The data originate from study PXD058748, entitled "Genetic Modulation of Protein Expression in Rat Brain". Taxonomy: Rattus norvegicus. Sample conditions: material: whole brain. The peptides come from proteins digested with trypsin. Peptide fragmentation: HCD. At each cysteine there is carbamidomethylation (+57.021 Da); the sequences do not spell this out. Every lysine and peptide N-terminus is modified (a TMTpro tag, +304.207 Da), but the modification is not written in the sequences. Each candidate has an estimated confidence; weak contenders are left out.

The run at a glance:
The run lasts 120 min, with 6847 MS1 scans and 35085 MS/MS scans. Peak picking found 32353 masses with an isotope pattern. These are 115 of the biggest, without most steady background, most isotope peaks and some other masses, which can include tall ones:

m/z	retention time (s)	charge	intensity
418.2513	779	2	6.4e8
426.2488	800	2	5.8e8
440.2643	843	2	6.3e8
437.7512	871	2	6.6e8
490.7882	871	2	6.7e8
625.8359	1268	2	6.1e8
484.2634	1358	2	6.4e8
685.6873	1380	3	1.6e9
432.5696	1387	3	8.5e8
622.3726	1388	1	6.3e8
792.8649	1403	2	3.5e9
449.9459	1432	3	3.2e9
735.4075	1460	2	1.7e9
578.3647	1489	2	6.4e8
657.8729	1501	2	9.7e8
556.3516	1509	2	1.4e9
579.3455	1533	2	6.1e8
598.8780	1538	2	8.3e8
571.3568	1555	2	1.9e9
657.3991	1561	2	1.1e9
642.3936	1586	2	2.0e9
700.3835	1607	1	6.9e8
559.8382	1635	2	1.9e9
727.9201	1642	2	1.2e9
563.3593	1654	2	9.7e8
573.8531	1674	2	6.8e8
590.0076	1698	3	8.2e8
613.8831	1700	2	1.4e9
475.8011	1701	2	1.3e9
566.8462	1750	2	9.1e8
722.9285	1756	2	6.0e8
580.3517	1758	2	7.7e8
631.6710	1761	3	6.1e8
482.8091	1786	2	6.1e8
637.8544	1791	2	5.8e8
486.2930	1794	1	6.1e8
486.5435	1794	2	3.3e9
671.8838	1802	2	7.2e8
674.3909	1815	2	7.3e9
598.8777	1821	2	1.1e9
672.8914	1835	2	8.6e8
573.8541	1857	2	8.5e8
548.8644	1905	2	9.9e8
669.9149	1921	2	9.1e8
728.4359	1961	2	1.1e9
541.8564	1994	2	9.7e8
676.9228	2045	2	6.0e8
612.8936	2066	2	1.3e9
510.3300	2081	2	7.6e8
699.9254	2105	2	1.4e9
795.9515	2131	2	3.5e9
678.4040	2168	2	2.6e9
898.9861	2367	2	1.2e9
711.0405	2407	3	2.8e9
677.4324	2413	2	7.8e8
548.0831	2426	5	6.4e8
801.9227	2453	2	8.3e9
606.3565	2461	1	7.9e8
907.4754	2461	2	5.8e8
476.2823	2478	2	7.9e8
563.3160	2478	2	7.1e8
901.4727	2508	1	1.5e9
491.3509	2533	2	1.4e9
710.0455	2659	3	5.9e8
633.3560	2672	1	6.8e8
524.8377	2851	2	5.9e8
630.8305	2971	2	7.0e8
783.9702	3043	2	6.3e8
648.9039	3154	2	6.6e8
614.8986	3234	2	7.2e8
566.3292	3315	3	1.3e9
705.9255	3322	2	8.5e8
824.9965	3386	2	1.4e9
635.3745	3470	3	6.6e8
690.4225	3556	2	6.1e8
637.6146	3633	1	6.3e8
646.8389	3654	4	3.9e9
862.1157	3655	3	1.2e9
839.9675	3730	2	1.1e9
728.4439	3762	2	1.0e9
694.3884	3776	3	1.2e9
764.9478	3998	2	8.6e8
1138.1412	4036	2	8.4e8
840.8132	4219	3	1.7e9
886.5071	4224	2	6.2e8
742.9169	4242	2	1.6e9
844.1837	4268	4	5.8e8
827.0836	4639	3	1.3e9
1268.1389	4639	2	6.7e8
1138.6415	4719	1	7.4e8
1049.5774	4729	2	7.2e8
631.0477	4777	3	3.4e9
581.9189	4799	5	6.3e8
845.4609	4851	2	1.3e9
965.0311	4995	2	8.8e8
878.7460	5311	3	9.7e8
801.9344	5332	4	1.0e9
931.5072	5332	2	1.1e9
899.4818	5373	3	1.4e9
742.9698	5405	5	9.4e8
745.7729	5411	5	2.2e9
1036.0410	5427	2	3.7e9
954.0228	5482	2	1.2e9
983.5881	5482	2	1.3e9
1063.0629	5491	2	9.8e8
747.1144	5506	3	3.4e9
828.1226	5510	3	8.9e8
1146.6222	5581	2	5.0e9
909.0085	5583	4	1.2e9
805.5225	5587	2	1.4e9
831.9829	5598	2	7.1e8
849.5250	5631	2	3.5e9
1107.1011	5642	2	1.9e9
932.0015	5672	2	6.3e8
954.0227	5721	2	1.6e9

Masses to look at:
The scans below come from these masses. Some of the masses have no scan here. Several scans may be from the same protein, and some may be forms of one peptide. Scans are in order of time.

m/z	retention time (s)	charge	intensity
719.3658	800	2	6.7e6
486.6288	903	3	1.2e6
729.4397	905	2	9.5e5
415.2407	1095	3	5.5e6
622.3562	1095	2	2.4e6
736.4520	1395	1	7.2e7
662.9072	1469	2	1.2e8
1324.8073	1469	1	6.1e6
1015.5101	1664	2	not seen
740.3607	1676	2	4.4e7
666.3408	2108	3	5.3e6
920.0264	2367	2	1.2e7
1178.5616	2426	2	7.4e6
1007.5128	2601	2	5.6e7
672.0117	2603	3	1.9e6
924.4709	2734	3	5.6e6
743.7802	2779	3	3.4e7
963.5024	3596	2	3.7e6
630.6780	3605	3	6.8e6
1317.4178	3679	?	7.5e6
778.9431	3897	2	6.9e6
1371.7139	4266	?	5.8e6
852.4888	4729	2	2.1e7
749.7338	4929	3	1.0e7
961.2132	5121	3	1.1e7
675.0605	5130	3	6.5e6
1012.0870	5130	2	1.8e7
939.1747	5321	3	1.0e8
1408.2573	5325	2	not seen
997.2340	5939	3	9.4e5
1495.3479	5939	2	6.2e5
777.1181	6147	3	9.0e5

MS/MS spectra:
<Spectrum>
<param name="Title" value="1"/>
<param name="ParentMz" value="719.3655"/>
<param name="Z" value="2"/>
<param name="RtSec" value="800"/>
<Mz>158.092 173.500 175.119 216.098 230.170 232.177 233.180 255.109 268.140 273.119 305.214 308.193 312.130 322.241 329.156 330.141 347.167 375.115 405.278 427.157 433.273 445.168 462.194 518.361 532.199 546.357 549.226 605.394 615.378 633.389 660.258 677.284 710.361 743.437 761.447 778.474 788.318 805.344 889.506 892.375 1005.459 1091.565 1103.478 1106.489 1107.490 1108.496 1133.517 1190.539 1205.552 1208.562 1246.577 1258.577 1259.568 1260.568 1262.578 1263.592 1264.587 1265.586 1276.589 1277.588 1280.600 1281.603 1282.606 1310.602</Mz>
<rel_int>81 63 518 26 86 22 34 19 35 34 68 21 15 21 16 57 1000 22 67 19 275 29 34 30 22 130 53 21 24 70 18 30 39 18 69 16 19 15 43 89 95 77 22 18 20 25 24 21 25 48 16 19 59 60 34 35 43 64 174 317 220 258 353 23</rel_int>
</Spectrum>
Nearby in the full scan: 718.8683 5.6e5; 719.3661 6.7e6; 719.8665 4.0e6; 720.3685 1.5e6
First choice: QLSQQSDGDR
Estimated probability: 0.99
Alternative assignments: nothing close
Interpreted peaks: 175.119 = y1 +R, 347.167 = y3 +GD, 462.194 = y4 +D, 549.226 = y5 +S, 677.284 = y6 +Q, 805.344 = y7 +Q, 892.375 = y8 +S, 1005.459 = y9 +L, 433.273 = b1 +Q, 546.357 = b2 +L, 633.389 = b3 +S, 761.447 = b4 +Q, 889.506 = b5 +Q, 1091.565 = b7 +SD, 158.092 = y1-NH3, 273.119 = y2-NH3, 329.156 = y3-H2O, 330.141 = y3-NH3, 445.168 = y4-NH3, 532.199 = y5-NH3, 660.258 = y6-NH3, 788.318 = y7-NH3, 615.378 = b3-H2O, 743.437 = b4-H2O, 1246.577 = b9-NH3, 405.278 = a1, 518.361 = a2, 605.394 = a3, 710.361 = prec-H2O^2, 216.098 = int SQ, 375.115 = int SDGD, 305.214 = intact tag

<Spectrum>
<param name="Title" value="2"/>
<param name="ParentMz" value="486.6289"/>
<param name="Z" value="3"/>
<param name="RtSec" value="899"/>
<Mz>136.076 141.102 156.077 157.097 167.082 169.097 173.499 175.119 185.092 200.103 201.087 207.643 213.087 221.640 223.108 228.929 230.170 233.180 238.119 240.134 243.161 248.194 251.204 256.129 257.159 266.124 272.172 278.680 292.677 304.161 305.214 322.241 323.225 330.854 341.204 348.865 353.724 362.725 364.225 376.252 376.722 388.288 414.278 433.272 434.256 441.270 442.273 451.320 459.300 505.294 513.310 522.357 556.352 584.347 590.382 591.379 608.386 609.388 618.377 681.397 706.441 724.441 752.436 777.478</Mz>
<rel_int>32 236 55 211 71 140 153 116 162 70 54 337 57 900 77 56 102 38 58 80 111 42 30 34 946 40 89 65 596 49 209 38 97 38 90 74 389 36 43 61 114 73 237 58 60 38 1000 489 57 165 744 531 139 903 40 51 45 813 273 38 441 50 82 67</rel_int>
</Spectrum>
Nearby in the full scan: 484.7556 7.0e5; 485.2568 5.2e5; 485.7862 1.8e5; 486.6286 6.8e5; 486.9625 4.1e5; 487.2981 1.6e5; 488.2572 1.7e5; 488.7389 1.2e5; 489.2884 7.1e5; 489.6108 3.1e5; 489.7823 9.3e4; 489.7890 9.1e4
First choice: HAAPAPSAK
Estimated probability: 0.99
Alternative assignments: nothing close
Interpreted peaks: 451.320 = y1 +K, 522.357 = y2 +A, 609.388 = y3 +S, 706.441 = y4 +P, 353.724 = y4^2, 777.478 = y5 +A, 442.273 = b1 +H, 221.640 = b1^2, 513.310 = b2 +A, 257.159 = b2^2, 584.347 = b3 +A, 292.677 = b3^2, 681.397 = b4 +P, 341.204 = b4^2, 752.436 = b5 +A, 376.722 = b5^2, 591.379 = y3-H2O, 414.278 = a1, 556.352 = a3, 724.441 = a5, 141.102 = int AP-CO, 157.097 = int PS-CO, 167.082 = int PS-H2O, 169.097 = int AP, 185.092 = int PS, 238.119 = int APS-H2O, 240.134 = int AAP, 256.129 = int APS, 305.214 = intact tag

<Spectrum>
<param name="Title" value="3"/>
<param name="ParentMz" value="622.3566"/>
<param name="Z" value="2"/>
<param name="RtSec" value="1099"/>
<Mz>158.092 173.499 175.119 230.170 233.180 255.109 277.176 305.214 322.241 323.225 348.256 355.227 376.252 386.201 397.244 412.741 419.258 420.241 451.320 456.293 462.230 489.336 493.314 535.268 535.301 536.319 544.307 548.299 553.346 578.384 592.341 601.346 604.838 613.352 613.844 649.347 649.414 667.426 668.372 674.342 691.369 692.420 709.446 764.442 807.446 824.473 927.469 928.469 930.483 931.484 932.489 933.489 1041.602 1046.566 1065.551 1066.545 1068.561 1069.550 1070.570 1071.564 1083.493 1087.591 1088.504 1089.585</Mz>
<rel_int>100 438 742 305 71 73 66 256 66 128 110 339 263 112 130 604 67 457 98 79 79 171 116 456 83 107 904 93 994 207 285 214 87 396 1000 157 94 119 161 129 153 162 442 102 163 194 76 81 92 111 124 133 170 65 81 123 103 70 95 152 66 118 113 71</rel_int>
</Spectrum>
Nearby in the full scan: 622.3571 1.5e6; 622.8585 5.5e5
First choice: DDRPPALR
Estimated probability: 0.95
Alternative assignments: nothing close
Interpreted peaks: 175.119 = y1 +R, 456.293 = y4 +PAL, 553.346 = y5 +P, 277.176 = y5^2, 709.446 = y6 +R, 355.227 = y6^2, 824.473 = y7 +D, 412.741 = y7^2, 420.241 = b1 +D, 535.268 = b2 +D, 691.369 = b3 +R, 535.301 = b7^2, 158.092 = y1-NH3, 536.319 = y5-NH3, 692.420 = y6-NH3, 807.446 = y7-NH3, 674.342 = b3-NH3, 386.201 = b4-NH3^2, 613.352 = prec-H2O^2, 613.844 = prec-NH3^2, 305.214 = intact tag

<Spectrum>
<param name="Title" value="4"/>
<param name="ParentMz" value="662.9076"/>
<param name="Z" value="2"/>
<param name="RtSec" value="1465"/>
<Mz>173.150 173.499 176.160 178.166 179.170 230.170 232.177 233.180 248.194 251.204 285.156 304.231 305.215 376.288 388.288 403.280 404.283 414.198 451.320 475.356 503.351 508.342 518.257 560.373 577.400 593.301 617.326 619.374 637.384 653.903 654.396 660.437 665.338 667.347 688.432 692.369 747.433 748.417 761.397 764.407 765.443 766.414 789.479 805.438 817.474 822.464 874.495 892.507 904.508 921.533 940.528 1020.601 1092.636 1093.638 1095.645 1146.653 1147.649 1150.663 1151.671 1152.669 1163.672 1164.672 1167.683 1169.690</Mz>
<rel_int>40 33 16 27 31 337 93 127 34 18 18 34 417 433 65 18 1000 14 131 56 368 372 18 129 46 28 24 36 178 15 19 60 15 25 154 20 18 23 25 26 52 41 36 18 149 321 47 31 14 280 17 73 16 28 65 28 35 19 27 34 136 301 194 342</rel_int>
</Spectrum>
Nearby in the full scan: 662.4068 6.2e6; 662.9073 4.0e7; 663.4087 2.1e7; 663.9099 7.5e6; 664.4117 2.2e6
First choice: VVGQEGK
Estimated probability: 0.99
Alternative assignments: nothing close
Interpreted peaks: 451.320 = y1 +K, 508.342 = y2 +G, 637.384 = y3 +E, 765.443 = y4 +Q, 822.464 = y5 +G, 921.533 = y6 +V, 404.283 = b1 +V, 503.351 = b2 +V, 560.373 = b3 +G, 688.432 = b4 +Q, 817.474 = b5 +E, 874.495 = b6 +G, 619.374 = y3-H2O, 747.433 = y4-H2O, 748.417 = y4-NH3, 805.438 = y5-NH3, 904.508 = y6-NH3, 376.288 = a1, 475.356 = a2, 660.437 = a4, 789.479 = a5, 653.903 = prec-H2O^2, 654.396 = prec-NH3^2, 285.156 = int VGQ, 414.198 = int VGQE, 305.215 = intact tag

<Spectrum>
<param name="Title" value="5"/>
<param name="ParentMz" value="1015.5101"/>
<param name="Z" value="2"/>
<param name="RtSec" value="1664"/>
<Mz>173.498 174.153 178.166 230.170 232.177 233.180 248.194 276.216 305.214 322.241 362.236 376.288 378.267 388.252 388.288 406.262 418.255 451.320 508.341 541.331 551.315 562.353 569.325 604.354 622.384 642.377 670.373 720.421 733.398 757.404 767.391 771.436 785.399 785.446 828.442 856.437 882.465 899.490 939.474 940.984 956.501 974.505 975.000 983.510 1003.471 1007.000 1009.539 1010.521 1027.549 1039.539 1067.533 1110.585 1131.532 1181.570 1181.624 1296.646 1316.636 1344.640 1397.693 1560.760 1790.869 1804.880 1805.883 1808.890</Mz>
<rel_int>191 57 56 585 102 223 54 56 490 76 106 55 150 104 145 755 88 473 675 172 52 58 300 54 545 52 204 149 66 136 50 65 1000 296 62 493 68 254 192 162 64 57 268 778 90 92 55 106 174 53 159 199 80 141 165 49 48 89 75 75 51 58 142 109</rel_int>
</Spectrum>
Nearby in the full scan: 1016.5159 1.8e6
First choice: TYTDAM[+15.9949]QNYNGK
Estimated probability: 0.99
Alternative assignments: nothing close
Interpreted peaks: 451.320 = y1 +K, 508.341 = y2 +G, 622.384 = y3 +N, 785.446 = y4 +Y, 899.490 = y5 +N, 1027.549 = y6 +Q, 406.262 = b1 +T, 569.325 = b2 +Y, 670.373 = b3 +T, 785.399 = b4 +D, 856.437 = b5 +A, 1003.471 = b6 +M[+15.9949], 1131.532 = b7 +Q, 882.465 = y5-NH3, 1010.521 = y6-NH3, 1110.585 = y7-CH4SO, 1181.624 = y8-CH4SO, 1296.646 = y9-CH4SO, 1397.693 = y10-CH4SO, 1560.760 = y11-CH4SO, 551.315 = b2-H2O, 767.391 = b4-H2O, 939.474 = b6-CH4SO, 1067.533 = b7-CH4SO, 1181.570 = b8-CH4SO, 1344.640 = b9-CH4SO, 378.267 = a1, 541.331 = a2, 642.377 = a3, 757.404 = a4, 828.442 = a5, 983.510 = prec-CH4SO^2, 1007.000 = prec-NH3^2, 305.214 = intact tag

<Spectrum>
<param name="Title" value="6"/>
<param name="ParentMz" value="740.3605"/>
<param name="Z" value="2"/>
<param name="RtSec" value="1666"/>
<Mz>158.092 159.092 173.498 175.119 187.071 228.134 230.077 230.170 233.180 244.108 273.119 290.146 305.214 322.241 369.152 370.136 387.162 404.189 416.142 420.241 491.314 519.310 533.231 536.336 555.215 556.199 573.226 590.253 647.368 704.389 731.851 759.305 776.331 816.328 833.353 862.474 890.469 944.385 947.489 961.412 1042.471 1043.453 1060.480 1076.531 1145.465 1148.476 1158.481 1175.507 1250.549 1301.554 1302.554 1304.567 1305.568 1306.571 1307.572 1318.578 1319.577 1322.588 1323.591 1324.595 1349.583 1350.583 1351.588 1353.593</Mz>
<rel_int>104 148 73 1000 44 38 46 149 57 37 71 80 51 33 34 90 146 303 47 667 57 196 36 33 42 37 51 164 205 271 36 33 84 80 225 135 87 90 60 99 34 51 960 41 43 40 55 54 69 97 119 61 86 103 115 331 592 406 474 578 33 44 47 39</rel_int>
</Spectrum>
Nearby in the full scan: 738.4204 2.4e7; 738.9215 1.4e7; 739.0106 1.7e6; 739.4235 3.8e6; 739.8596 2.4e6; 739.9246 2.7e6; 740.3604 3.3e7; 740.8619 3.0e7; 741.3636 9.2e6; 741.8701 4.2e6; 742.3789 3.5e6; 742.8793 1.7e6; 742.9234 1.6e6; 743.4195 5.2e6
First choice: DVQGWGENDR
Estimated probability: 0.99
Alternative assignments: nothing close
Interpreted peaks: 175.119 = y1 +R, 290.146 = y2 +D, 404.189 = y3 +N, 533.231 = y4 +E, 590.253 = y5 +G, 776.331 = y6 +W, 833.353 = y7 +G, 961.412 = y8 +Q, 1060.480 = y9 +V, 420.241 = b1 +D, 519.310 = b2 +V, 647.368 = b3 +Q, 704.389 = b4 +G, 890.469 = b5 +W, 947.489 = b6 +G, 1076.531 = b7 +E, 158.092 = y1-NH3, 273.119 = y2-NH3, 387.162 = y3-NH3, 573.226 = y5-NH3, 759.305 = y6-NH3, 816.328 = y7-NH3, 944.385 = y8-NH3, 1042.471 = y9-H2O, 1043.453 = y9-NH3, 491.314 = a2, 862.474 = a5, 731.851 = prec-NH3^2, 187.071 = int GE, 228.134 = int VQ, 230.077 = int ND, 244.108 = int GW, 416.142 = int GEND, 159.092 = imm W, 305.214 = intact tag

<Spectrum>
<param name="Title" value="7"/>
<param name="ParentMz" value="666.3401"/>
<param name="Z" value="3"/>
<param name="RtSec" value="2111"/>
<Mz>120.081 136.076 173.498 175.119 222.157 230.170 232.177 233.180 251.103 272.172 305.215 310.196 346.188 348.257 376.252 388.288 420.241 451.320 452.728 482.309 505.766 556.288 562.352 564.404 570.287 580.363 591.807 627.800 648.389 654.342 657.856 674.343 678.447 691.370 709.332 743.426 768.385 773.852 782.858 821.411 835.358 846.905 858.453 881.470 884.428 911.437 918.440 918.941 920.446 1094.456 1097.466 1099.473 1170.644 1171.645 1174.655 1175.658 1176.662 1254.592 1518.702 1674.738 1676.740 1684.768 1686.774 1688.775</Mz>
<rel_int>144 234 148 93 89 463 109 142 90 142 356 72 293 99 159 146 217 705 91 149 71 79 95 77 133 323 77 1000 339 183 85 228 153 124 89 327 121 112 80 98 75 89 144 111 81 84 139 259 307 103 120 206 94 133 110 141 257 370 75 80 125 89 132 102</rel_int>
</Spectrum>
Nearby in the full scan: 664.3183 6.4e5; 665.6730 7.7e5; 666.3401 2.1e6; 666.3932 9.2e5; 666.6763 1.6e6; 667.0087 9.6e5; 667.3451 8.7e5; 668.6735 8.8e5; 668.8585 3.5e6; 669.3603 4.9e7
First choice: DRDFTAEDYEK
Estimated probability: 0.99
Alternative assignments: nothing close
Interpreted peaks: 451.320 = y1 +K, 580.363 = y2 +E, 743.426 = y3 +Y, 858.453 = y4 +D, 420.241 = b1 +D, 691.370 = b3 +RD, 346.188 = b3^2, 505.766 = b6^2 +FTA, 570.287 = b7^2 +E, 1254.592 = b8 +D, 627.800 = b8^2, 709.332 = b9^2 +Y, 773.852 = b10^2 +E, 562.352 = y2-H2O, 674.343 = b3-NH3, 821.411 = b4-NH3, 120.081 = imm F, 136.076 = imm Y, 305.215 = intact tag

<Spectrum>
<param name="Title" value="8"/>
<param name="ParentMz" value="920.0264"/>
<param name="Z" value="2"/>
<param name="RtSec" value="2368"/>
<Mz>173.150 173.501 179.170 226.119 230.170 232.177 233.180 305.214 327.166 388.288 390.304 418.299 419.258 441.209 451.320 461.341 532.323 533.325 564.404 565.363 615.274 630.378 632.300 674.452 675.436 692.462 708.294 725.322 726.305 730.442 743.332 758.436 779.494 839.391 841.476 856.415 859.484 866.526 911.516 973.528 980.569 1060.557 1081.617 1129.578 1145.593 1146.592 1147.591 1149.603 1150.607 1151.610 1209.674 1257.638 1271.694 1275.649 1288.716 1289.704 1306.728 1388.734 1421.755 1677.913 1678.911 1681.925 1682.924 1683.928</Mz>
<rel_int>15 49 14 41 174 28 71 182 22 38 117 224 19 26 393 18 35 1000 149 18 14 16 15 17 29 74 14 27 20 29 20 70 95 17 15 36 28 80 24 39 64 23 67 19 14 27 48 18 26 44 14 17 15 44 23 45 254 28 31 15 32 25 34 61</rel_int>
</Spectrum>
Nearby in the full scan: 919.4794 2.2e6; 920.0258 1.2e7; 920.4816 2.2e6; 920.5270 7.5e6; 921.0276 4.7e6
First choice: LDPQTNSSQIK
Estimated probability: 0.99
Alternative assignments: nothing close
Interpreted peaks: 451.320 = y1 +K, 564.404 = y2 +I, 692.462 = y3 +Q, 779.494 = y4 +S, 866.526 = y5 +S, 980.569 = y6 +N, 1081.617 = y7 +T, 1209.674 = y8 +Q, 1306.728 = y9 +P, 1421.755 = y10 +D, 418.299 = b1 +L, 533.325 = b2 +D, 630.378 = b3 +P, 758.436 = b4 +Q, 859.484 = b5 +T, 973.528 = b6 +N, 1060.557 = b7 +S, 1147.591 = b8 +S, 1275.649 = b9 +Q, 1388.734 = b10 +I, 674.452 = y3-H2O, 675.436 = y3-NH3, 1288.716 = y9-H2O, 1289.704 = y9-NH3, 841.476 = b5-H2O, 1129.578 = b8-H2O, 1257.638 = b9-H2O, 390.304 = a1, 730.442 = a4, 911.516 = prec-NH3^2, 226.119 = int PQ, 327.166 = int PQT, 441.209 = int PQTN, 615.274 = int PQTNSS, 305.214 = intact tag

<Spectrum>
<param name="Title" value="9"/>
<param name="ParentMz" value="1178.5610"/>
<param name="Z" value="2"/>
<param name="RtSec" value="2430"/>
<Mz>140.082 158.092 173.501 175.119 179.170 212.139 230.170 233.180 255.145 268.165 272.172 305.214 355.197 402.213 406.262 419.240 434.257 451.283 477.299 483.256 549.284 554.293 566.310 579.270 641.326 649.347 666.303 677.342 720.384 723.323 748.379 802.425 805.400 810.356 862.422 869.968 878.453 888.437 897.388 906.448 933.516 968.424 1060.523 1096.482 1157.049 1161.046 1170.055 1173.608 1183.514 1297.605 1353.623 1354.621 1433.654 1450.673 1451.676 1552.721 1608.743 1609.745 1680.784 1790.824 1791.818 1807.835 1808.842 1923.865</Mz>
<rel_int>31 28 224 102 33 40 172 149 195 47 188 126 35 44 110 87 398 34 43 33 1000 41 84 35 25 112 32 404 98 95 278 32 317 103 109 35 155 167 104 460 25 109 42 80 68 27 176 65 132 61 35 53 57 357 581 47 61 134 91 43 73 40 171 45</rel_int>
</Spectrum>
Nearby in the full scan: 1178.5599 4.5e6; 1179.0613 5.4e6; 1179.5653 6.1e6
First choice: EDQAGTPGLSQASSGSCFPR
Estimated probability: 0.99
Alternative assignments: nothing close
Interpreted peaks: 175.119 = y1 +R, 272.172 = y2 +P, 419.240 = y3 +F, 579.270 = y4 +C, 666.303 = y5 +S, 723.323 = y6 +G, 810.356 = y7 +S, 897.388 = y8 +S, 968.424 = y9 +A, 1096.482 = y10 +Q, 1183.514 = y11 +S, 1353.623 = y13 +GL, 1450.673 = y14 +P, 1608.743 = y16 +GT, 1807.835 = y18 +QA, 434.257 = b1 +E, 549.284 = b2 +D, 677.342 = b3 +Q, 748.379 = b4 +A, 805.400 = b5 +G, 906.448 = b6 +T, 1060.523 = b8 +PG, 1173.608 = b9 +L, 158.092 = y1-NH3, 255.145 = y2-NH3, 402.213 = y3-NH3, 1433.654 = y14-NH3, 1790.824 = y18-NH3, 888.437 = b6-H2O, 406.262 = a1, 649.347 = a3, 720.384 = a4, 878.453 = a6, 1170.055 = prec-NH3^2, 268.165 = int PGL, 355.197 = int PGLS, 483.256 = int PGLSQ, 554.293 = int PGLSQA, 305.214 = intact tag, 1354.621 = y13 13C, 1451.676 = y14 13C, 1791.818 = y18-NH3 13C

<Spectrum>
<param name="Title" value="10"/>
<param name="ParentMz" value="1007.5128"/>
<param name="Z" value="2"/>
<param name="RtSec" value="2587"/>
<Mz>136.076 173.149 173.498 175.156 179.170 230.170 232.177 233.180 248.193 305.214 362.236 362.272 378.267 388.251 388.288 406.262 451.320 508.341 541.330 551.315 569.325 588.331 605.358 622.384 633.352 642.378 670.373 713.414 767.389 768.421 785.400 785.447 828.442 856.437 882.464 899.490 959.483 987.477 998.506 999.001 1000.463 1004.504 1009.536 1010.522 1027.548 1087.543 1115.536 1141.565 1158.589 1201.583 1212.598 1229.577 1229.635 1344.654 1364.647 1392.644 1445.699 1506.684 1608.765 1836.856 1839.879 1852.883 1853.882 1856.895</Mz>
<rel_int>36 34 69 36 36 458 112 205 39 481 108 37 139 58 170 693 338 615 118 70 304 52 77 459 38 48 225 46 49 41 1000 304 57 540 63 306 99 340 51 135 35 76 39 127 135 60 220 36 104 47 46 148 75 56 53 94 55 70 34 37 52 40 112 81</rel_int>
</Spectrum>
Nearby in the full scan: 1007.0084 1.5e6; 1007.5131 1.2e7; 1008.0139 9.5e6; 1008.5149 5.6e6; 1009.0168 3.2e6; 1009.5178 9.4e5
Against scan 5, the neutral mass is about 15.99 Da lighter. The peaks in common include scan 5's b4, b5, y1, y2, y3, y4, y5 and y6. Moved by the same mass: that scan's b6 to 987.477, b7 to 1115.536.
First choice: TYTDAMQNYNGK
Estimated probability: 0.99
Alternative assignments: nothing close
Interpreted peaks: 451.320 = y1 +K, 508.341 = y2 +G, 622.384 = y3 +N, 785.447 = y4 +Y, 899.490 = y5 +N, 1027.548 = y6 +Q, 1158.589 = y7 +M, 1229.635 = y8 +A, 1344.654 = y9 +D, 1445.699 = y10 +T, 1608.765 = y11 +Y, 406.262 = b1 +T, 569.325 = b2 +Y, 670.373 = b3 +T, 785.400 = b4 +D, 856.437 = b5 +A, 987.477 = b6 +M, 1115.536 = b7 +Q, 1229.577 = b8 +N, 1392.644 = b9 +Y, 1506.684 = b10 +N, 605.358 = y3-NH3, 768.421 = y4-NH3, 882.464 = y5-NH3, 1010.522 = y6-NH3, 1141.565 = y7-NH3, 1212.598 = y8-NH3, 551.315 = b2-H2O, 767.389 = b4-H2O, 378.267 = a1, 541.330 = a2, 642.378 = a3, 828.442 = a5, 959.483 = a6, 1087.543 = a7, 1201.583 = a8, 1364.647 = a9, 998.506 = prec-H2O^2, 999.001 = prec-NH3^2, 136.076 = imm Y, 305.214 = intact tag

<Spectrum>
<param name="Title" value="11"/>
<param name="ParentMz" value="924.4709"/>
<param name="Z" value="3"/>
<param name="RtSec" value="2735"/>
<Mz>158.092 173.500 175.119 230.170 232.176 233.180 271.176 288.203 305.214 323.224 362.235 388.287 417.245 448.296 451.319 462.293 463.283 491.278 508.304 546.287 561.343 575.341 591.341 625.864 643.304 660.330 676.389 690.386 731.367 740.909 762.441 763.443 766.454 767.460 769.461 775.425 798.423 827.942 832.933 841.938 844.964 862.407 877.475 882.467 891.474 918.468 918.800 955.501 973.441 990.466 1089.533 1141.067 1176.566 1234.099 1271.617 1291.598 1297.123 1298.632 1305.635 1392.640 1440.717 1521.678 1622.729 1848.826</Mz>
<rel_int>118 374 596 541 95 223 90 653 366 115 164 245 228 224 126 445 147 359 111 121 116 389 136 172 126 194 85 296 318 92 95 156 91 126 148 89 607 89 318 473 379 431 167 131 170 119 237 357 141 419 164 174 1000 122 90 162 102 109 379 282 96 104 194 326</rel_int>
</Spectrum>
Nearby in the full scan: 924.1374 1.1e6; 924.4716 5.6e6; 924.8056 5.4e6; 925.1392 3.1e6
First choice: GEKPETETDSVQMANEELR
Estimated probability: 0.99
Alternative assignments: nothing close
Interpreted peaks: 175.119 = y1 +R, 288.203 = y2 +L, 417.245 = y3 +E, 546.287 = y4 +E, 660.330 = y5 +N, 731.367 = y6 +A, 862.407 = y7 +M, 990.466 = y8 +Q, 1089.533 = y9 +V, 1176.566 = y10 +S, 1291.598 = y11 +D, 1392.640 = y12 +T, 1521.678 = y13 +E, 1622.729 = y14 +T, 1848.826 = y16 +PE, 1141.067 = y17^2 +K, 362.235 = b1 +G, 491.278 = b2 +E, 462.293 = b3^2 +K, 575.341 = b5^2 +PE, 625.864 = b6^2 +T, 690.386 = b7^2 +E, 740.909 = b8^2 +T, 798.423 = b9^2 +D, 841.938 = b10^2 +S, 891.474 = b11^2 +V, 955.501 = b12^2 +Q, 158.092 = y1-NH3, 271.176 = y2-NH3, 643.304 = y5-NH3, 973.441 = y8-NH3, 832.933 = b10-H2O^2, 882.467 = b11-H2O^2, 1234.099 = b17-NH3^2, 463.283 = a2, 918.468 = prec-H2O^3, 918.800 = prec-NH3^3, 305.214 = intact tag

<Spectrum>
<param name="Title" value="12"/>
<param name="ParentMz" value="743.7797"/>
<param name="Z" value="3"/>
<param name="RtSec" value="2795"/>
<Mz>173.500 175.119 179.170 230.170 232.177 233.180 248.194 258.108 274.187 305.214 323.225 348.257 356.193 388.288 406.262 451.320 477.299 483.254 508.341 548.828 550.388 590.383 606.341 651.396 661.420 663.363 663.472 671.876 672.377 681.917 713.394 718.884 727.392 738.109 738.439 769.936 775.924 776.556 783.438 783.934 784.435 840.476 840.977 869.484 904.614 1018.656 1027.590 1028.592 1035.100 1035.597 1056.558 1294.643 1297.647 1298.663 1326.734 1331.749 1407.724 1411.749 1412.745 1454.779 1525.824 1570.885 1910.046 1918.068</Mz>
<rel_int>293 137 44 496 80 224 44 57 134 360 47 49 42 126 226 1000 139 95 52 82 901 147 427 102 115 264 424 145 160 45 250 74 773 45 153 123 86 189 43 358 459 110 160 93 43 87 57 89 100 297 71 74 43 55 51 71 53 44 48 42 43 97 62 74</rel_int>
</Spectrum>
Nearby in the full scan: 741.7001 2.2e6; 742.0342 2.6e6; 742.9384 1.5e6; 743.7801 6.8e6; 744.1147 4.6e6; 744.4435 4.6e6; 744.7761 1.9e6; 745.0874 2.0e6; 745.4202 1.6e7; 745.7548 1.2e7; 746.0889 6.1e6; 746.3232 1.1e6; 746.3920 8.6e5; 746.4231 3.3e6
First choice: TKEEDNQLIVK
Estimated probability: 0.99
Alternative assignments: nothing close
Interpreted peaks: 451.320 = y1 +K, 550.388 = y2 +V, 663.472 = y3 +I, 776.556 = y4 +L, 904.614 = y5 +Q, 1018.656 = y6 +N, 406.262 = b1 +T, 548.828 = b4^2 +KEE, 606.341 = b5^2 +D, 663.363 = b6^2 +N, 727.392 = b7^2 +Q, 783.934 = b8^2 +L, 840.476 = b9^2 +I, 718.884 = b7-NH3^2, 738.109 = prec-NH3^3, 356.193 = int NQL, 305.214 = intact tag, 784.435 = b8^2 13C, 840.977 = b9^2 13C

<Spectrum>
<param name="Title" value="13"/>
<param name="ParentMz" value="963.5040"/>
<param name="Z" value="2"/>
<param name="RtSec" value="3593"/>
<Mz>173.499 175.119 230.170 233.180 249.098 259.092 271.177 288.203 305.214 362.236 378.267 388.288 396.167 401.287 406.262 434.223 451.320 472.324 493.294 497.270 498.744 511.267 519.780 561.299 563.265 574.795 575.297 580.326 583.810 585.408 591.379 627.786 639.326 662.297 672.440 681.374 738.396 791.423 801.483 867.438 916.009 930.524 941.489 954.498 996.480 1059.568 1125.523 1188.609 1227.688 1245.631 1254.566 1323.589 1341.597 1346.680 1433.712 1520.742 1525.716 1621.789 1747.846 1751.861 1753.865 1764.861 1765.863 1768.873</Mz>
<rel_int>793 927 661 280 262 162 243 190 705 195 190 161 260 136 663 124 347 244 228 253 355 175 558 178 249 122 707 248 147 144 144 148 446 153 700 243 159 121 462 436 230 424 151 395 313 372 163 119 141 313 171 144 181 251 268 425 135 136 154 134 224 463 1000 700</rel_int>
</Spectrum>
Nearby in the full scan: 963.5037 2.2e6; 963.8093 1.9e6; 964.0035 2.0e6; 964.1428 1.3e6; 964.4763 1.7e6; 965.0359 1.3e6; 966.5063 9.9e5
First choice: TSSTGEEEESLAILR
Estimated probability: 0.99
Alternative assignments: nothing close
Interpreted peaks: 175.119 = y1 +R, 288.203 = y2 +L, 401.287 = y3 +I, 472.324 = y4 +A, 585.408 = y5 +L, 672.440 = y6 +S, 801.483 = y7 +E, 930.524 = y8 +E, 1059.568 = y9 +E, 1188.609 = y10 +E, 1245.631 = y11 +G, 1346.680 = y12 +T, 1433.712 = y13 +S, 1520.742 = y14 +S, 406.262 = b1 +T, 493.294 = b2 +S, 580.326 = b3 +S, 681.374 = b4 +T, 738.396 = b5 +G, 867.438 = b6 +E, 996.480 = b7 +E, 1125.523 = b8 +E, 1254.566 = b9 +E, 1341.597 = b10 +S, 1525.716 = b12 +LA, 271.177 = y2-NH3, 1323.589 = b10-H2O, 378.267 = a1, 954.498 = prec-H2O^2, 259.092 = int EE, 305.214 = intact tag

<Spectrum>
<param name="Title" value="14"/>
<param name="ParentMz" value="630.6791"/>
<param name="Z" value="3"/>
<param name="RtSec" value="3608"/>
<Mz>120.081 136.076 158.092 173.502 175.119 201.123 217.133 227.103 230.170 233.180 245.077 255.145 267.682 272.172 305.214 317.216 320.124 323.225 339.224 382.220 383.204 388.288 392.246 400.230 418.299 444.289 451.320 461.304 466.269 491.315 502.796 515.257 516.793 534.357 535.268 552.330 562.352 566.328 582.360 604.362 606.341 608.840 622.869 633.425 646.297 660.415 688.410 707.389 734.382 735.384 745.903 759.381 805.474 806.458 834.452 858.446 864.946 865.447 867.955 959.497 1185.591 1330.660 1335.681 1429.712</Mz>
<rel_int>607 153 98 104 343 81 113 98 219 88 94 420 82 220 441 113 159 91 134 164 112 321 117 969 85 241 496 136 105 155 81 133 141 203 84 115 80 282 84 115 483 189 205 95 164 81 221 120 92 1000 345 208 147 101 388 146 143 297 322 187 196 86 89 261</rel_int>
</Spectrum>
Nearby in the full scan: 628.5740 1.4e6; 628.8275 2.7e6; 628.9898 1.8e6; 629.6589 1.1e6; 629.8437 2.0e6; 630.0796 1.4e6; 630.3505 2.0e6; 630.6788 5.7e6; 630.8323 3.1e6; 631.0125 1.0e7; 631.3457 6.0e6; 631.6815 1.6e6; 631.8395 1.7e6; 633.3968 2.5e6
First choice: RPFPETVLMDQPR
Estimated probability: 0.99
Alternative assignments: nothing close
Interpreted peaks: 175.119 = y1 +R, 272.172 = y2 +P, 400.230 = y3 +Q, 515.257 = y4 +D, 646.297 = y5 +M, 759.381 = y6 +L, 858.446 = y7 +V, 959.497 = y8 +T, 1185.591 = y10 +PE, 1429.712 = y12 +PF, 466.269 = b5^2, 516.793 = b6^2 +T, 566.328 = b7^2 +V, 622.869 = b8^2 +L, 745.903 = b10^2 +MD, 158.092 = y1-NH3, 255.145 = y2-NH3, 382.220 = y3-H2O, 383.204 = y3-NH3, 688.410 = b3-NH3, 120.081 = imm F, 305.214 = intact tag

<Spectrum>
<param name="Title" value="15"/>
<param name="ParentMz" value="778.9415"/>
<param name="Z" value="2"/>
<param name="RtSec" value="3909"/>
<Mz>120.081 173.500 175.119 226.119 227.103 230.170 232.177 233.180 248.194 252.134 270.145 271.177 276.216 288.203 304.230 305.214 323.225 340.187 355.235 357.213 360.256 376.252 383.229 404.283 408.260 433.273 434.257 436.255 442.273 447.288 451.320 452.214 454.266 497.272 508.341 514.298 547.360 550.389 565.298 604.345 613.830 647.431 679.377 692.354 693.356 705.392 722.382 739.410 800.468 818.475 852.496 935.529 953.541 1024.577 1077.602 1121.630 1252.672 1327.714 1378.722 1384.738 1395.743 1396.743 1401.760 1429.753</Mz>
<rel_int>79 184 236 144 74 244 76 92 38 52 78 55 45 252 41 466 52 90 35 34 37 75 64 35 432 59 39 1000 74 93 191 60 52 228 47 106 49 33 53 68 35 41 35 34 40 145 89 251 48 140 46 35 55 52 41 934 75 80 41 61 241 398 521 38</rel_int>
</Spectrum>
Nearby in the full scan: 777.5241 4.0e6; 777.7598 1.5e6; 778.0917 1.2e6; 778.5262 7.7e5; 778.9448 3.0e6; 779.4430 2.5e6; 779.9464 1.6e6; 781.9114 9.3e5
First choice: MPATLPQPELR
Estimated probability: 0.99
Alternative assignments: nothing close
Interpreted peaks: 175.119 = y1 +R, 288.203 = y2 +L, 514.298 = y4 +PE, 739.410 = y6 +PQ, 852.496 = y7 +L, 953.541 = y8 +T, 1024.577 = y9 +A, 1121.630 = y10 +P, 436.255 = b1 +M, 604.345 = b3 +PA, 705.392 = b4 +T, 818.475 = b5 +L, 271.177 = y2-NH3, 497.272 = y4-NH3, 722.382 = y6-NH3, 935.529 = y8-H2O, 800.468 = b5-H2O, 408.260 = a1, 226.119 = int PQ, 227.103 = int PE, 252.134 = int PAT-H2O, 270.145 = int PAT, 340.187 = int PEL, 383.229 = int PATL, 452.214 = int PQPE, 565.298 = int PQPEL, 305.214 = intact tag

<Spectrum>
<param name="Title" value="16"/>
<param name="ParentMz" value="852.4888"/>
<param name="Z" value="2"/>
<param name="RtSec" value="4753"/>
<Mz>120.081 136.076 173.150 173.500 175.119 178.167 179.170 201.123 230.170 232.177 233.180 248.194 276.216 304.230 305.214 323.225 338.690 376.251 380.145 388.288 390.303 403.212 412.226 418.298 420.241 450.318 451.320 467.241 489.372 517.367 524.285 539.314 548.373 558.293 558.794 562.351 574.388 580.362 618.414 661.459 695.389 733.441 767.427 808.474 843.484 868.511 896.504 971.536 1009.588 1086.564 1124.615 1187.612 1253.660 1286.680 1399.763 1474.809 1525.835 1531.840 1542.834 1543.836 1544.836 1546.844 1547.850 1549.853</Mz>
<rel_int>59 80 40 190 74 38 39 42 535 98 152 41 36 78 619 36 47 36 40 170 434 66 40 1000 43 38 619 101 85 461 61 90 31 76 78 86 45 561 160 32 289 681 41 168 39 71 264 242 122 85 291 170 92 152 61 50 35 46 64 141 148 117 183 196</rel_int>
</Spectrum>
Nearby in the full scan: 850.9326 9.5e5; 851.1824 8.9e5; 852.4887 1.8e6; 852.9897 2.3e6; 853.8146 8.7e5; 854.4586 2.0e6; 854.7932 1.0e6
First choice: LVTDYLDEK
Estimated probability: 0.99
Alternative assignments: nothing close
Interpreted peaks: 451.320 = y1 +K, 580.362 = y2 +E, 695.389 = y3 +D, 808.474 = y4 +L, 971.536 = y5 +Y, 1086.564 = y6 +D, 1187.612 = y7 +T, 1286.680 = y8 +V, 418.298 = b1 +L, 517.367 = b2 +V, 618.414 = b3 +T, 733.441 = b4 +D, 896.504 = b5 +Y, 1009.588 = b6 +L, 1124.615 = b7 +D, 1253.660 = b8 +E, 562.351 = y2-H2O, 390.303 = a1, 489.372 = a2, 868.511 = a5, 843.484 = prec-H2O^2, 201.123 = int VT, 380.145 = int TDY, 136.076 = imm Y, 305.214 = intact tag

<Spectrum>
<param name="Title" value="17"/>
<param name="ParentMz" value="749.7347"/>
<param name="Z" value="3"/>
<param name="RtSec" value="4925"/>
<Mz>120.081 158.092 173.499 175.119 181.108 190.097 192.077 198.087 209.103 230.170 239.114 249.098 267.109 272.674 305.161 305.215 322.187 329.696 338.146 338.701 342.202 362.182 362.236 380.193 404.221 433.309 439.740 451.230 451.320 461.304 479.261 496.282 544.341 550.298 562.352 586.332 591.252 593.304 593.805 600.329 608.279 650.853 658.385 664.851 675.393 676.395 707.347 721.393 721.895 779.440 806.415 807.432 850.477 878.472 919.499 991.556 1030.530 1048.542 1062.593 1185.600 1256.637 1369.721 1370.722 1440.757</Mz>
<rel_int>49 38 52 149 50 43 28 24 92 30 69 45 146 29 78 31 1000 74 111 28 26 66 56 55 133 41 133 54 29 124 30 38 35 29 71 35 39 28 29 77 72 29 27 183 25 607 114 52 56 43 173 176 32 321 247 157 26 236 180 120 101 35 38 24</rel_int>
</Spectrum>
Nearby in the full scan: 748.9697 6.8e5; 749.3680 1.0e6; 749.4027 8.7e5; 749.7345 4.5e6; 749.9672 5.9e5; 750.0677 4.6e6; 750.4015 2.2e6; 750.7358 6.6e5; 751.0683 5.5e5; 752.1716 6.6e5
First choice: GVTNMALAHEIVVNGDFR
Estimated probability: 0.99
Alternative assignments: nothing close
Interpreted peaks: 175.119 = y1 +R, 322.187 = y2 +F, 608.279 = y5 +NGD, 707.347 = y6 +V, 806.415 = y7 +V, 919.499 = y8 +I, 1048.542 = y9 +E, 1185.600 = y10 +H, 593.304 = y10^2, 1256.637 = y11 +A, 1369.721 = y12 +L, 1440.757 = y13 +A, 362.236 = b1 +G, 461.304 = b2 +V, 562.352 = b3 +T, 676.395 = b4 +N, 807.432 = b5 +M, 878.472 = b6 +A, 991.556 = b7 +L, 1062.593 = b8 +A, 600.329 = b9^2 +H, 664.851 = b10^2 +E, 721.393 = b11^2 +I, 158.092 = y1-NH3, 305.161 = y2-NH3, 591.252 = y5-NH3, 1030.530 = y9-H2O, 544.341 = b3-H2O, 658.385 = b4-H2O, 433.309 = a2, 779.440 = a5, 850.477 = a6, 181.108 = int AH-CO, 209.103 = int AH, 239.114 = int HE-CO, 249.098 = int HE-H2O, 267.109 = int HE, 338.146 = int AHE, 342.202 = int EIV, 362.182 = int HEI-H2O, 380.193 = int HEI, 451.230 = int LAHE, 479.261 = int HEIV, 120.081 = imm F, 305.215 = intact tag, 593.805 = y10^2 13C, 721.895 = b11^2 13C, 1370.722 = y12 13C

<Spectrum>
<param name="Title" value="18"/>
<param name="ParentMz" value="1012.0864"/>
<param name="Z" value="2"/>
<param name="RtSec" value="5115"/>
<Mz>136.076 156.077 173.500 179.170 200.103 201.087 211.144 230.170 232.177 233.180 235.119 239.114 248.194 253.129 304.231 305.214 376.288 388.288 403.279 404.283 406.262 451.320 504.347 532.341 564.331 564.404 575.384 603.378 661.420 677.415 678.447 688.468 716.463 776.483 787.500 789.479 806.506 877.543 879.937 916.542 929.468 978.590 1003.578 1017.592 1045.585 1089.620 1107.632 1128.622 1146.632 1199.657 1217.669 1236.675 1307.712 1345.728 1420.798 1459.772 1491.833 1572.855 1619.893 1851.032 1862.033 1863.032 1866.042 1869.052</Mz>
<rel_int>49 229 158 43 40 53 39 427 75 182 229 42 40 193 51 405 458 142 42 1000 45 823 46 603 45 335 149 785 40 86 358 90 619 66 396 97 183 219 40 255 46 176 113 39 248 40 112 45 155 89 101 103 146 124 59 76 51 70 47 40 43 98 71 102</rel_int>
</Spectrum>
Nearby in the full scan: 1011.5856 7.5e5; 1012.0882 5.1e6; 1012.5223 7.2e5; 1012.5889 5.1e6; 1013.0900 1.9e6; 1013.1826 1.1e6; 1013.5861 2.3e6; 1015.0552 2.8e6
First choice: VQALAEETAQNLK
Estimated probability: 0.99
Alternative assignments: nothing close
Interpreted peaks: 451.320 = y1 +K, 564.404 = y2 +L, 678.447 = y3 +N, 806.506 = y4 +Q, 877.543 = y5 +A, 978.590 = y6 +T, 1107.632 = y7 +E, 1236.675 = y8 +E, 1307.712 = y9 +A, 1420.798 = y10 +L, 1491.833 = y11 +A, 1619.893 = y12 +Q, 404.283 = b1 +V, 532.341 = b2 +Q, 603.378 = b3 +A, 716.463 = b4 +L, 787.500 = b5 +A, 916.542 = b6 +E, 1045.585 = b7 +E, 1146.632 = b8 +T, 1217.669 = b9 +A, 1345.728 = b10 +Q, 1459.772 = b11 +N, 1572.855 = b12 +L, 661.420 = y3-NH3, 789.479 = y4-NH3, 1089.620 = y7-H2O, 1128.622 = b8-H2O, 1199.657 = b9-H2O, 376.288 = a1, 504.347 = a2, 575.384 = a3, 688.468 = a4, 1017.592 = a7, 1003.578 = prec-NH3^2, 200.103 = int QA, 201.087 = int AE, 305.214 = intact tag

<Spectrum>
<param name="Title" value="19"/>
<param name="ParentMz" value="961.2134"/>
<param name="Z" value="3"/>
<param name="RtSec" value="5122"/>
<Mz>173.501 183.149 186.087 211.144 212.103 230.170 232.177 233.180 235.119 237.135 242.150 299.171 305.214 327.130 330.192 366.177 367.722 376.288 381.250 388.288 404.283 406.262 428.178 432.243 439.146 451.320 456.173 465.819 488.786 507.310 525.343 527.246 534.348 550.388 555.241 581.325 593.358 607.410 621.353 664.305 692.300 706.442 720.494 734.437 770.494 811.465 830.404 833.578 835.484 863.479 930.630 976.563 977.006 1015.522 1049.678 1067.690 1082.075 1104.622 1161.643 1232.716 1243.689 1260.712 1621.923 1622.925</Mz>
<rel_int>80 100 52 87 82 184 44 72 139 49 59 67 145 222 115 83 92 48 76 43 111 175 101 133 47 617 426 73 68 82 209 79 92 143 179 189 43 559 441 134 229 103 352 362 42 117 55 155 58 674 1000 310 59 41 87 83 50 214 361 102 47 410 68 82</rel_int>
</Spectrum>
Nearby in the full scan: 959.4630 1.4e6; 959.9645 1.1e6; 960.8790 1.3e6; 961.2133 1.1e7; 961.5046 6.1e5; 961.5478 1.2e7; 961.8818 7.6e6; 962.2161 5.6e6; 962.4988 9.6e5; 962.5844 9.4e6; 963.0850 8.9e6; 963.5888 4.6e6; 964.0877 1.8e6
First choice: TTNIELQGVPNDEVHPLLGVK
Estimated probability: 0.99
Alternative assignments: nothing close
Interpreted peaks: 451.320 = y1 +K, 550.388 = y2 +V, 607.410 = y3 +G, 720.494 = y4 +L, 833.578 = y5 +L, 930.630 = y6 +P, 465.819 = y6^2, 1067.690 = y7 +H, 534.348 = y7^2, 1621.923 = y12, 811.465 = y12^2, 406.262 = b1 +T, 507.310 = b2 +T, 621.353 = b3 +N, 734.437 = b4 +I, 863.479 = b5 +E, 976.563 = b6 +L, 1104.622 = b7 +Q, 1161.643 = b8 +G, 1260.712 = b9 +V, 1243.689 = b9-NH3, 593.358 = a3, 706.442 = a4, 835.484 = a5, 1232.716 = a9, 183.149 = int PL-CO, 186.087 = int QG, 211.144 = int PL, 212.103 = int PN, 235.119 = int HP, 237.135 = int VH, 242.150 = int LQ, 299.171 = int LQG, 327.130 = int PND, 366.177 = int EVH, 381.250 = int PLLG, 456.173 = int PNDE, 555.241 = int PNDEV, 692.300 = int PNDEVH, 305.214 = intact tag, 1622.925 = y12 13C

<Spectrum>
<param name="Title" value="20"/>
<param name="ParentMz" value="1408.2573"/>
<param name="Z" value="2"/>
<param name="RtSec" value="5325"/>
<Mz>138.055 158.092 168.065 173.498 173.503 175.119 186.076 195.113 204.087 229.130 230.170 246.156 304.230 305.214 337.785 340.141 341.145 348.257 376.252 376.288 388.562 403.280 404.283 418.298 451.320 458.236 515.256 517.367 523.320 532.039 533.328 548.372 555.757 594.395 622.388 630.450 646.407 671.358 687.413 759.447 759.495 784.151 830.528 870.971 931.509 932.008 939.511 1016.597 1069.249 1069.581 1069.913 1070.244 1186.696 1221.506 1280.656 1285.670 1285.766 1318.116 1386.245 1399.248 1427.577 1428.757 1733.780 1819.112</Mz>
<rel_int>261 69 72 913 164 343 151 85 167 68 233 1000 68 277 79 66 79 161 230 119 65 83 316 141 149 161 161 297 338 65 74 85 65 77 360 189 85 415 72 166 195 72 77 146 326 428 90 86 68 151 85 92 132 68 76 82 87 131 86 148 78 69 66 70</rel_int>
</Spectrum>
First choice: VLLEAGEGLVTVTPTTGSDGRPDAR
Estimated probability: 0.99
Alternative assignments: nothing close
Interpreted peaks: 175.119 = y1 +R, 246.156 = y2 +A, 458.236 = y4 +PD, 671.358 = y6 +GR, 404.283 = b1 +V, 517.367 = b2 +L, 630.450 = b3 +L, 759.495 = b4 +E, 830.528 = b5 +A, 1016.597 = b7 +GE, 1186.696 = b9 +GL, 1285.766 = b10 +V, 158.092 = y1-NH3, 229.130 = y2-NH3, 376.288 = a1, 1399.248 = prec-H2O^2, 305.214 = intact tag

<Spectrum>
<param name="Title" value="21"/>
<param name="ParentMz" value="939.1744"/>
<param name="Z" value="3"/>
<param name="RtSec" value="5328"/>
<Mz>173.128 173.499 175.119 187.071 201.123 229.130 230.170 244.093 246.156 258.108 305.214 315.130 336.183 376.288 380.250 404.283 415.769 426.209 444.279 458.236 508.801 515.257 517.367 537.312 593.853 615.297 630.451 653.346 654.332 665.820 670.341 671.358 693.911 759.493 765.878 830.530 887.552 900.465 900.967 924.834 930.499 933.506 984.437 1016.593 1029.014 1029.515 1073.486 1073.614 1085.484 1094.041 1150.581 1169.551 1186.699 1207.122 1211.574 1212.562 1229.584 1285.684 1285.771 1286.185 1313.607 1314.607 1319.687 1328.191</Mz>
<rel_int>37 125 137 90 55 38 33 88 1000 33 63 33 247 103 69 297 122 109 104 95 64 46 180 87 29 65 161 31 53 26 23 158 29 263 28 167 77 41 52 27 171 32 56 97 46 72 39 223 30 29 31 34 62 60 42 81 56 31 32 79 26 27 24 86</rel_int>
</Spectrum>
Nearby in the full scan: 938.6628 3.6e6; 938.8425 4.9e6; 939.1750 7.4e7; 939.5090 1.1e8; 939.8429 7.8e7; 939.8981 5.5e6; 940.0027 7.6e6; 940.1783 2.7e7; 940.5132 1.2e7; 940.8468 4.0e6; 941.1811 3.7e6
The same neutral mass as scan 20, in a different charge state and at about the same time. The peaks in common include scan 20's b5, b7, b9, b10, y1, y2, y4 and y6.
First choice: VLLEAGEGLVTVTPTTGSDGRPDAR
Estimated probability: 0.99
Alternative assignments: nothing close
Interpreted peaks: 175.119 = y1 +R, 246.156 = y2 +A, 458.236 = y4 +PD, 671.358 = y6 +GR, 336.183 = y6^2, 1229.584 = y12, 615.297 = y12^2, 665.820 = y13^2 +T, 765.878 = y15^2 +TV, 900.465 = y18^2 +GLV, 1029.014 = y21^2 +AGE, 404.283 = b1 +V, 517.367 = b2 +L, 630.451 = b3 +L, 759.493 = b4 +E, 830.530 = b5 +A, 887.552 = b6 +G, 1016.593 = b7 +E, 1073.614 = b8 +G, 1186.699 = b9 +L, 1285.771 = b10 +V, 1285.684 = b23^2, 229.130 = y2-NH3, 653.346 = y6-H2O, 654.332 = y6-NH3, 1211.574 = y12-H2O, 1212.562 = y12-NH3, 1313.607 = y13-NH3, 376.288 = a1, 933.506 = prec-NH3^3, 173.128 = int VT-CO, 187.071 = int GE, 201.123 = int VT, 244.093 = int GEG, 258.108 = int EAG, 315.130 = int AGEG, 426.209 = int DGRP, 305.214 = intact tag, 900.967 = y18^2 13C, 1029.515 = y21^2 13C, 1286.185 = b23^2 13C, 1314.607 = y13-NH3 13C

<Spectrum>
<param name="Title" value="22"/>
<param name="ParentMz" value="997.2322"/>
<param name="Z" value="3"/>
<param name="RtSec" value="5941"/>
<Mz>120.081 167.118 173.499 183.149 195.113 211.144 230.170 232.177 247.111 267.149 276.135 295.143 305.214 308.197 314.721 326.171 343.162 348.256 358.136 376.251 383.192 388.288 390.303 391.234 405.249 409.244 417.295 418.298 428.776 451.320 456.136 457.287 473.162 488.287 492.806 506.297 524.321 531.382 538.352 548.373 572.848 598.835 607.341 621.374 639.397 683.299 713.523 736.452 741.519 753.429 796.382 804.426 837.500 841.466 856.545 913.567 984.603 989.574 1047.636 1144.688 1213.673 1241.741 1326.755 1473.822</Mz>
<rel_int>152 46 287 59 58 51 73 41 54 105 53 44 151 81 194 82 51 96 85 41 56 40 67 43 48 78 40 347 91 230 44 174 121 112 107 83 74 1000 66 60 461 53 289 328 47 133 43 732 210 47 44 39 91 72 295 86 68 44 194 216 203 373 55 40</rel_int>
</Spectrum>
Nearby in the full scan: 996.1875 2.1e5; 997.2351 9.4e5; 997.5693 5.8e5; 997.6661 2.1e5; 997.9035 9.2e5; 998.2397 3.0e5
First choice: LLPIDGANDLFFQPPPLTPTSK
Estimated probability: 0.99
Alternative assignments: nothing close
Interpreted peaks: 451.320 = y1 +K, 538.352 = y2 +S, 639.397 = y3 +T, 736.452 = y4 +P, 837.500 = y5 +T, 1047.636 = y7 +PL, 524.321 = y7^2, 1144.688 = y8 +P, 572.848 = y8^2, 1241.741 = y9 +P, 621.374 = y9^2, 418.298 = b1 +L, 531.382 = b2 +L, 741.519 = b4 +PI, 856.545 = b5 +D, 913.567 = b6 +G, 984.603 = b7 +A, 1213.673 = b9 +ND, 1326.755 = b10 +L, 1473.822 = b11 +F, 390.303 = a1, 713.523 = a4, 167.118 = int PP-CO, 183.149 = int LP-CO, 195.113 = int PP, 211.144 = int LP, 267.149 = int FF-CO, 276.135 = int FQ, 295.143 = int FF, 308.197 = int PPL, 326.171 = int PID, 343.162 = int NDL, 358.136 = int DGAN, 383.192 = int PIDG, 405.249 = int PPPL, 409.244 = int PPLT, 506.297 = int PPPLT, 607.341 = int PPLTPT, 120.081 = imm F, 305.214 = intact tag

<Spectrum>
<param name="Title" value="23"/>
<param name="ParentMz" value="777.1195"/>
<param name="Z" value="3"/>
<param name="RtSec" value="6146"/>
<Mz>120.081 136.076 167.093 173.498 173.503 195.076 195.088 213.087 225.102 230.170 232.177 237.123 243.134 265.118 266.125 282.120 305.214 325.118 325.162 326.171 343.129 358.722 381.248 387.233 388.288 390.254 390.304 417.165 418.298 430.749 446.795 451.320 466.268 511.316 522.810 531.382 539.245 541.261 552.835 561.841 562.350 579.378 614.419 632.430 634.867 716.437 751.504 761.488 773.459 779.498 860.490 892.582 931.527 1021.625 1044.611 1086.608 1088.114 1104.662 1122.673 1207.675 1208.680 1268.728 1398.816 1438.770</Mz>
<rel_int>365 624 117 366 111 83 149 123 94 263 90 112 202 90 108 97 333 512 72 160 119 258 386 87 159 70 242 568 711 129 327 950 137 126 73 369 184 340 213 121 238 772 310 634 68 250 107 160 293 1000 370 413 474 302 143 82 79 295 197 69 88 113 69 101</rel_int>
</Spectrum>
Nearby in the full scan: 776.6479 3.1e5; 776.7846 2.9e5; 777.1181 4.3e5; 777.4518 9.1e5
First choice: ILTFLETYLASGHQK
Estimated probability: 0.99
Alternative assignments: nothing close
Interpreted peaks: 451.320 = y1 +K, 579.378 = y2 +Q, 716.437 = y3 +H, 358.722 = y3^2, 773.459 = y4 +G, 387.233 = y4^2, 860.490 = y5 +S, 430.749 = y5^2, 931.527 = y6 +A, 466.268 = y6^2, 1044.611 = y7 +L, 522.810 = y7^2, 1207.675 = y8 +Y, 418.298 = b1 +I, 531.382 = b2 +L, 632.430 = b3 +T, 779.498 = b4 +F, 892.582 = b5 +L, 1021.625 = b6 +E, 1122.673 = b7 +T, 1398.816 = b9 +YL, 562.350 = y2-NH3, 614.419 = b3-H2O, 761.488 = b4-H2O, 1104.662 = b7-H2O, 390.304 = a1, 751.504 = a4, 167.093 = int GH-CO, 195.088 = int GH, 237.123 = int TY-CO, 243.134 = int LE, 265.118 = int TY, 266.125 = int HQ, 282.120 = int SGH, 120.081 = imm F, 136.076 = imm Y, 305.214 = intact tag, 1208.680 = y8 13C

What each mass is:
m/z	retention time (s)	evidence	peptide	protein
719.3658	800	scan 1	QLSQQSDGDR	Exoc8
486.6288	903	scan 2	HAAPAPSAK	Crmp1
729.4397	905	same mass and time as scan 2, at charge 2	HAAPAPSAK	Crmp1
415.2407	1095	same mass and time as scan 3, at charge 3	DDRPPALR	Crmp1
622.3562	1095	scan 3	DDRPPALR	Crmp1
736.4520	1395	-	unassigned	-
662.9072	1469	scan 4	VVGQEGK	Dpp3
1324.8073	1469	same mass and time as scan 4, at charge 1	VVGQEGK	Dpp3
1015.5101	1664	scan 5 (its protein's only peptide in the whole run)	TYTDAM[+15.9949]QNYNGK	Tspan7 (rests on one peptide)
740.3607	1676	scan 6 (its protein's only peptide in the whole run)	DVQGWGENDR	Ppp1ca (or a close relative) (rests on one peptide)
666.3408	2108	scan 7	DRDFTAEDYEK	Ppip5k2
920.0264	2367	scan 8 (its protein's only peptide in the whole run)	LDPQTNSSQIK	Ptprm (rests on one peptide)
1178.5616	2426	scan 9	EDQAGTPGLSQASSGSCFPR	Sugp2
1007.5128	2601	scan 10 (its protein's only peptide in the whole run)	TYTDAMQNYNGK	Tspan7 (rests on one peptide)
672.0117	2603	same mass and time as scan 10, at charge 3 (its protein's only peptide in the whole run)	TYTDAMQNYNGK	Tspan7 (rests on one peptide)
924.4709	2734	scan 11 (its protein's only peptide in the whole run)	GEKPETETDSVQMANEELR	Jakmip1 (rests on one peptide)
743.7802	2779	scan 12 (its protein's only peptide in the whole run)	TKEEDNQLIVK	Cd82 (rests on one peptide)
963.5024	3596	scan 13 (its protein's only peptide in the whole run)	TSSTGEEEESLAILR	Mcf2l (rests on one peptide)
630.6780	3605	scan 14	RPFPETVLMDQPR	Tcp11l1
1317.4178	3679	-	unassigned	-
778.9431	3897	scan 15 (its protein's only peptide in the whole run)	MPATLPQPELR	Ano10 (rests on one peptide)
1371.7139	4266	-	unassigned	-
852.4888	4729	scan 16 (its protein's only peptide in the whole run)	LVTDYLDEK	Tbcd (rests on one peptide)
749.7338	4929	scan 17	GVTNMALAHEIVVNGDFR	Tcp11l1
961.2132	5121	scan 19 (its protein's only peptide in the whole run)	TTNIELQGVPNDEVHPLLGVK	Rbbp5 (rests on one peptide)
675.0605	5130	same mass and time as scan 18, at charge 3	VQALAEETAQNLK	Exoc8
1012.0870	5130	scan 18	VQALAEETAQNLK	Exoc8
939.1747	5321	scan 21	VLLEAGEGLVTVTPTTGSDGRPDAR	Dpp3
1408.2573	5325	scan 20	VLLEAGEGLVTVTPTTGSDGRPDAR	Dpp3
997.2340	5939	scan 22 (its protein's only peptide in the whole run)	LLPIDGANDLFFQPPPLTPTSK	Oga (rests on one peptide)
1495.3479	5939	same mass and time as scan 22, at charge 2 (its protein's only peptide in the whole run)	LLPIDGANDLFFQPPPLTPTSK	Oga (rests on one peptide)
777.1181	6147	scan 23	ILTFLETYLASGHQK	Tcp11l1

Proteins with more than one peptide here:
- Scans 1 and 18: 2 peptides of Exocyst complex component 8 (Exoc8, O54924). These scans cover residues 26-35 and 44-56 of its 716 residues.
- Scans 2 and 3: 2 peptides of Dihydropyrimidinase-related protein 1 (Crmp1, A0A8I6A2Y7). These scans cover residues 103-110 and 626-634 of its 686 residues.
- Scans 4, 20 and 21: 2 peptides of Dipeptidyl peptidase 3 (Dpp3, O55096). These scans cover residues 203-209 and 578-602 of its 738 residues.
- Scans 14, 17 and 23: 3 peptides of T-complex 11 like 1 (Tcp11l1, A0A8I5ZPS2). These scans cover residues 72-89, 320-332 and 446-460 of its 548 residues.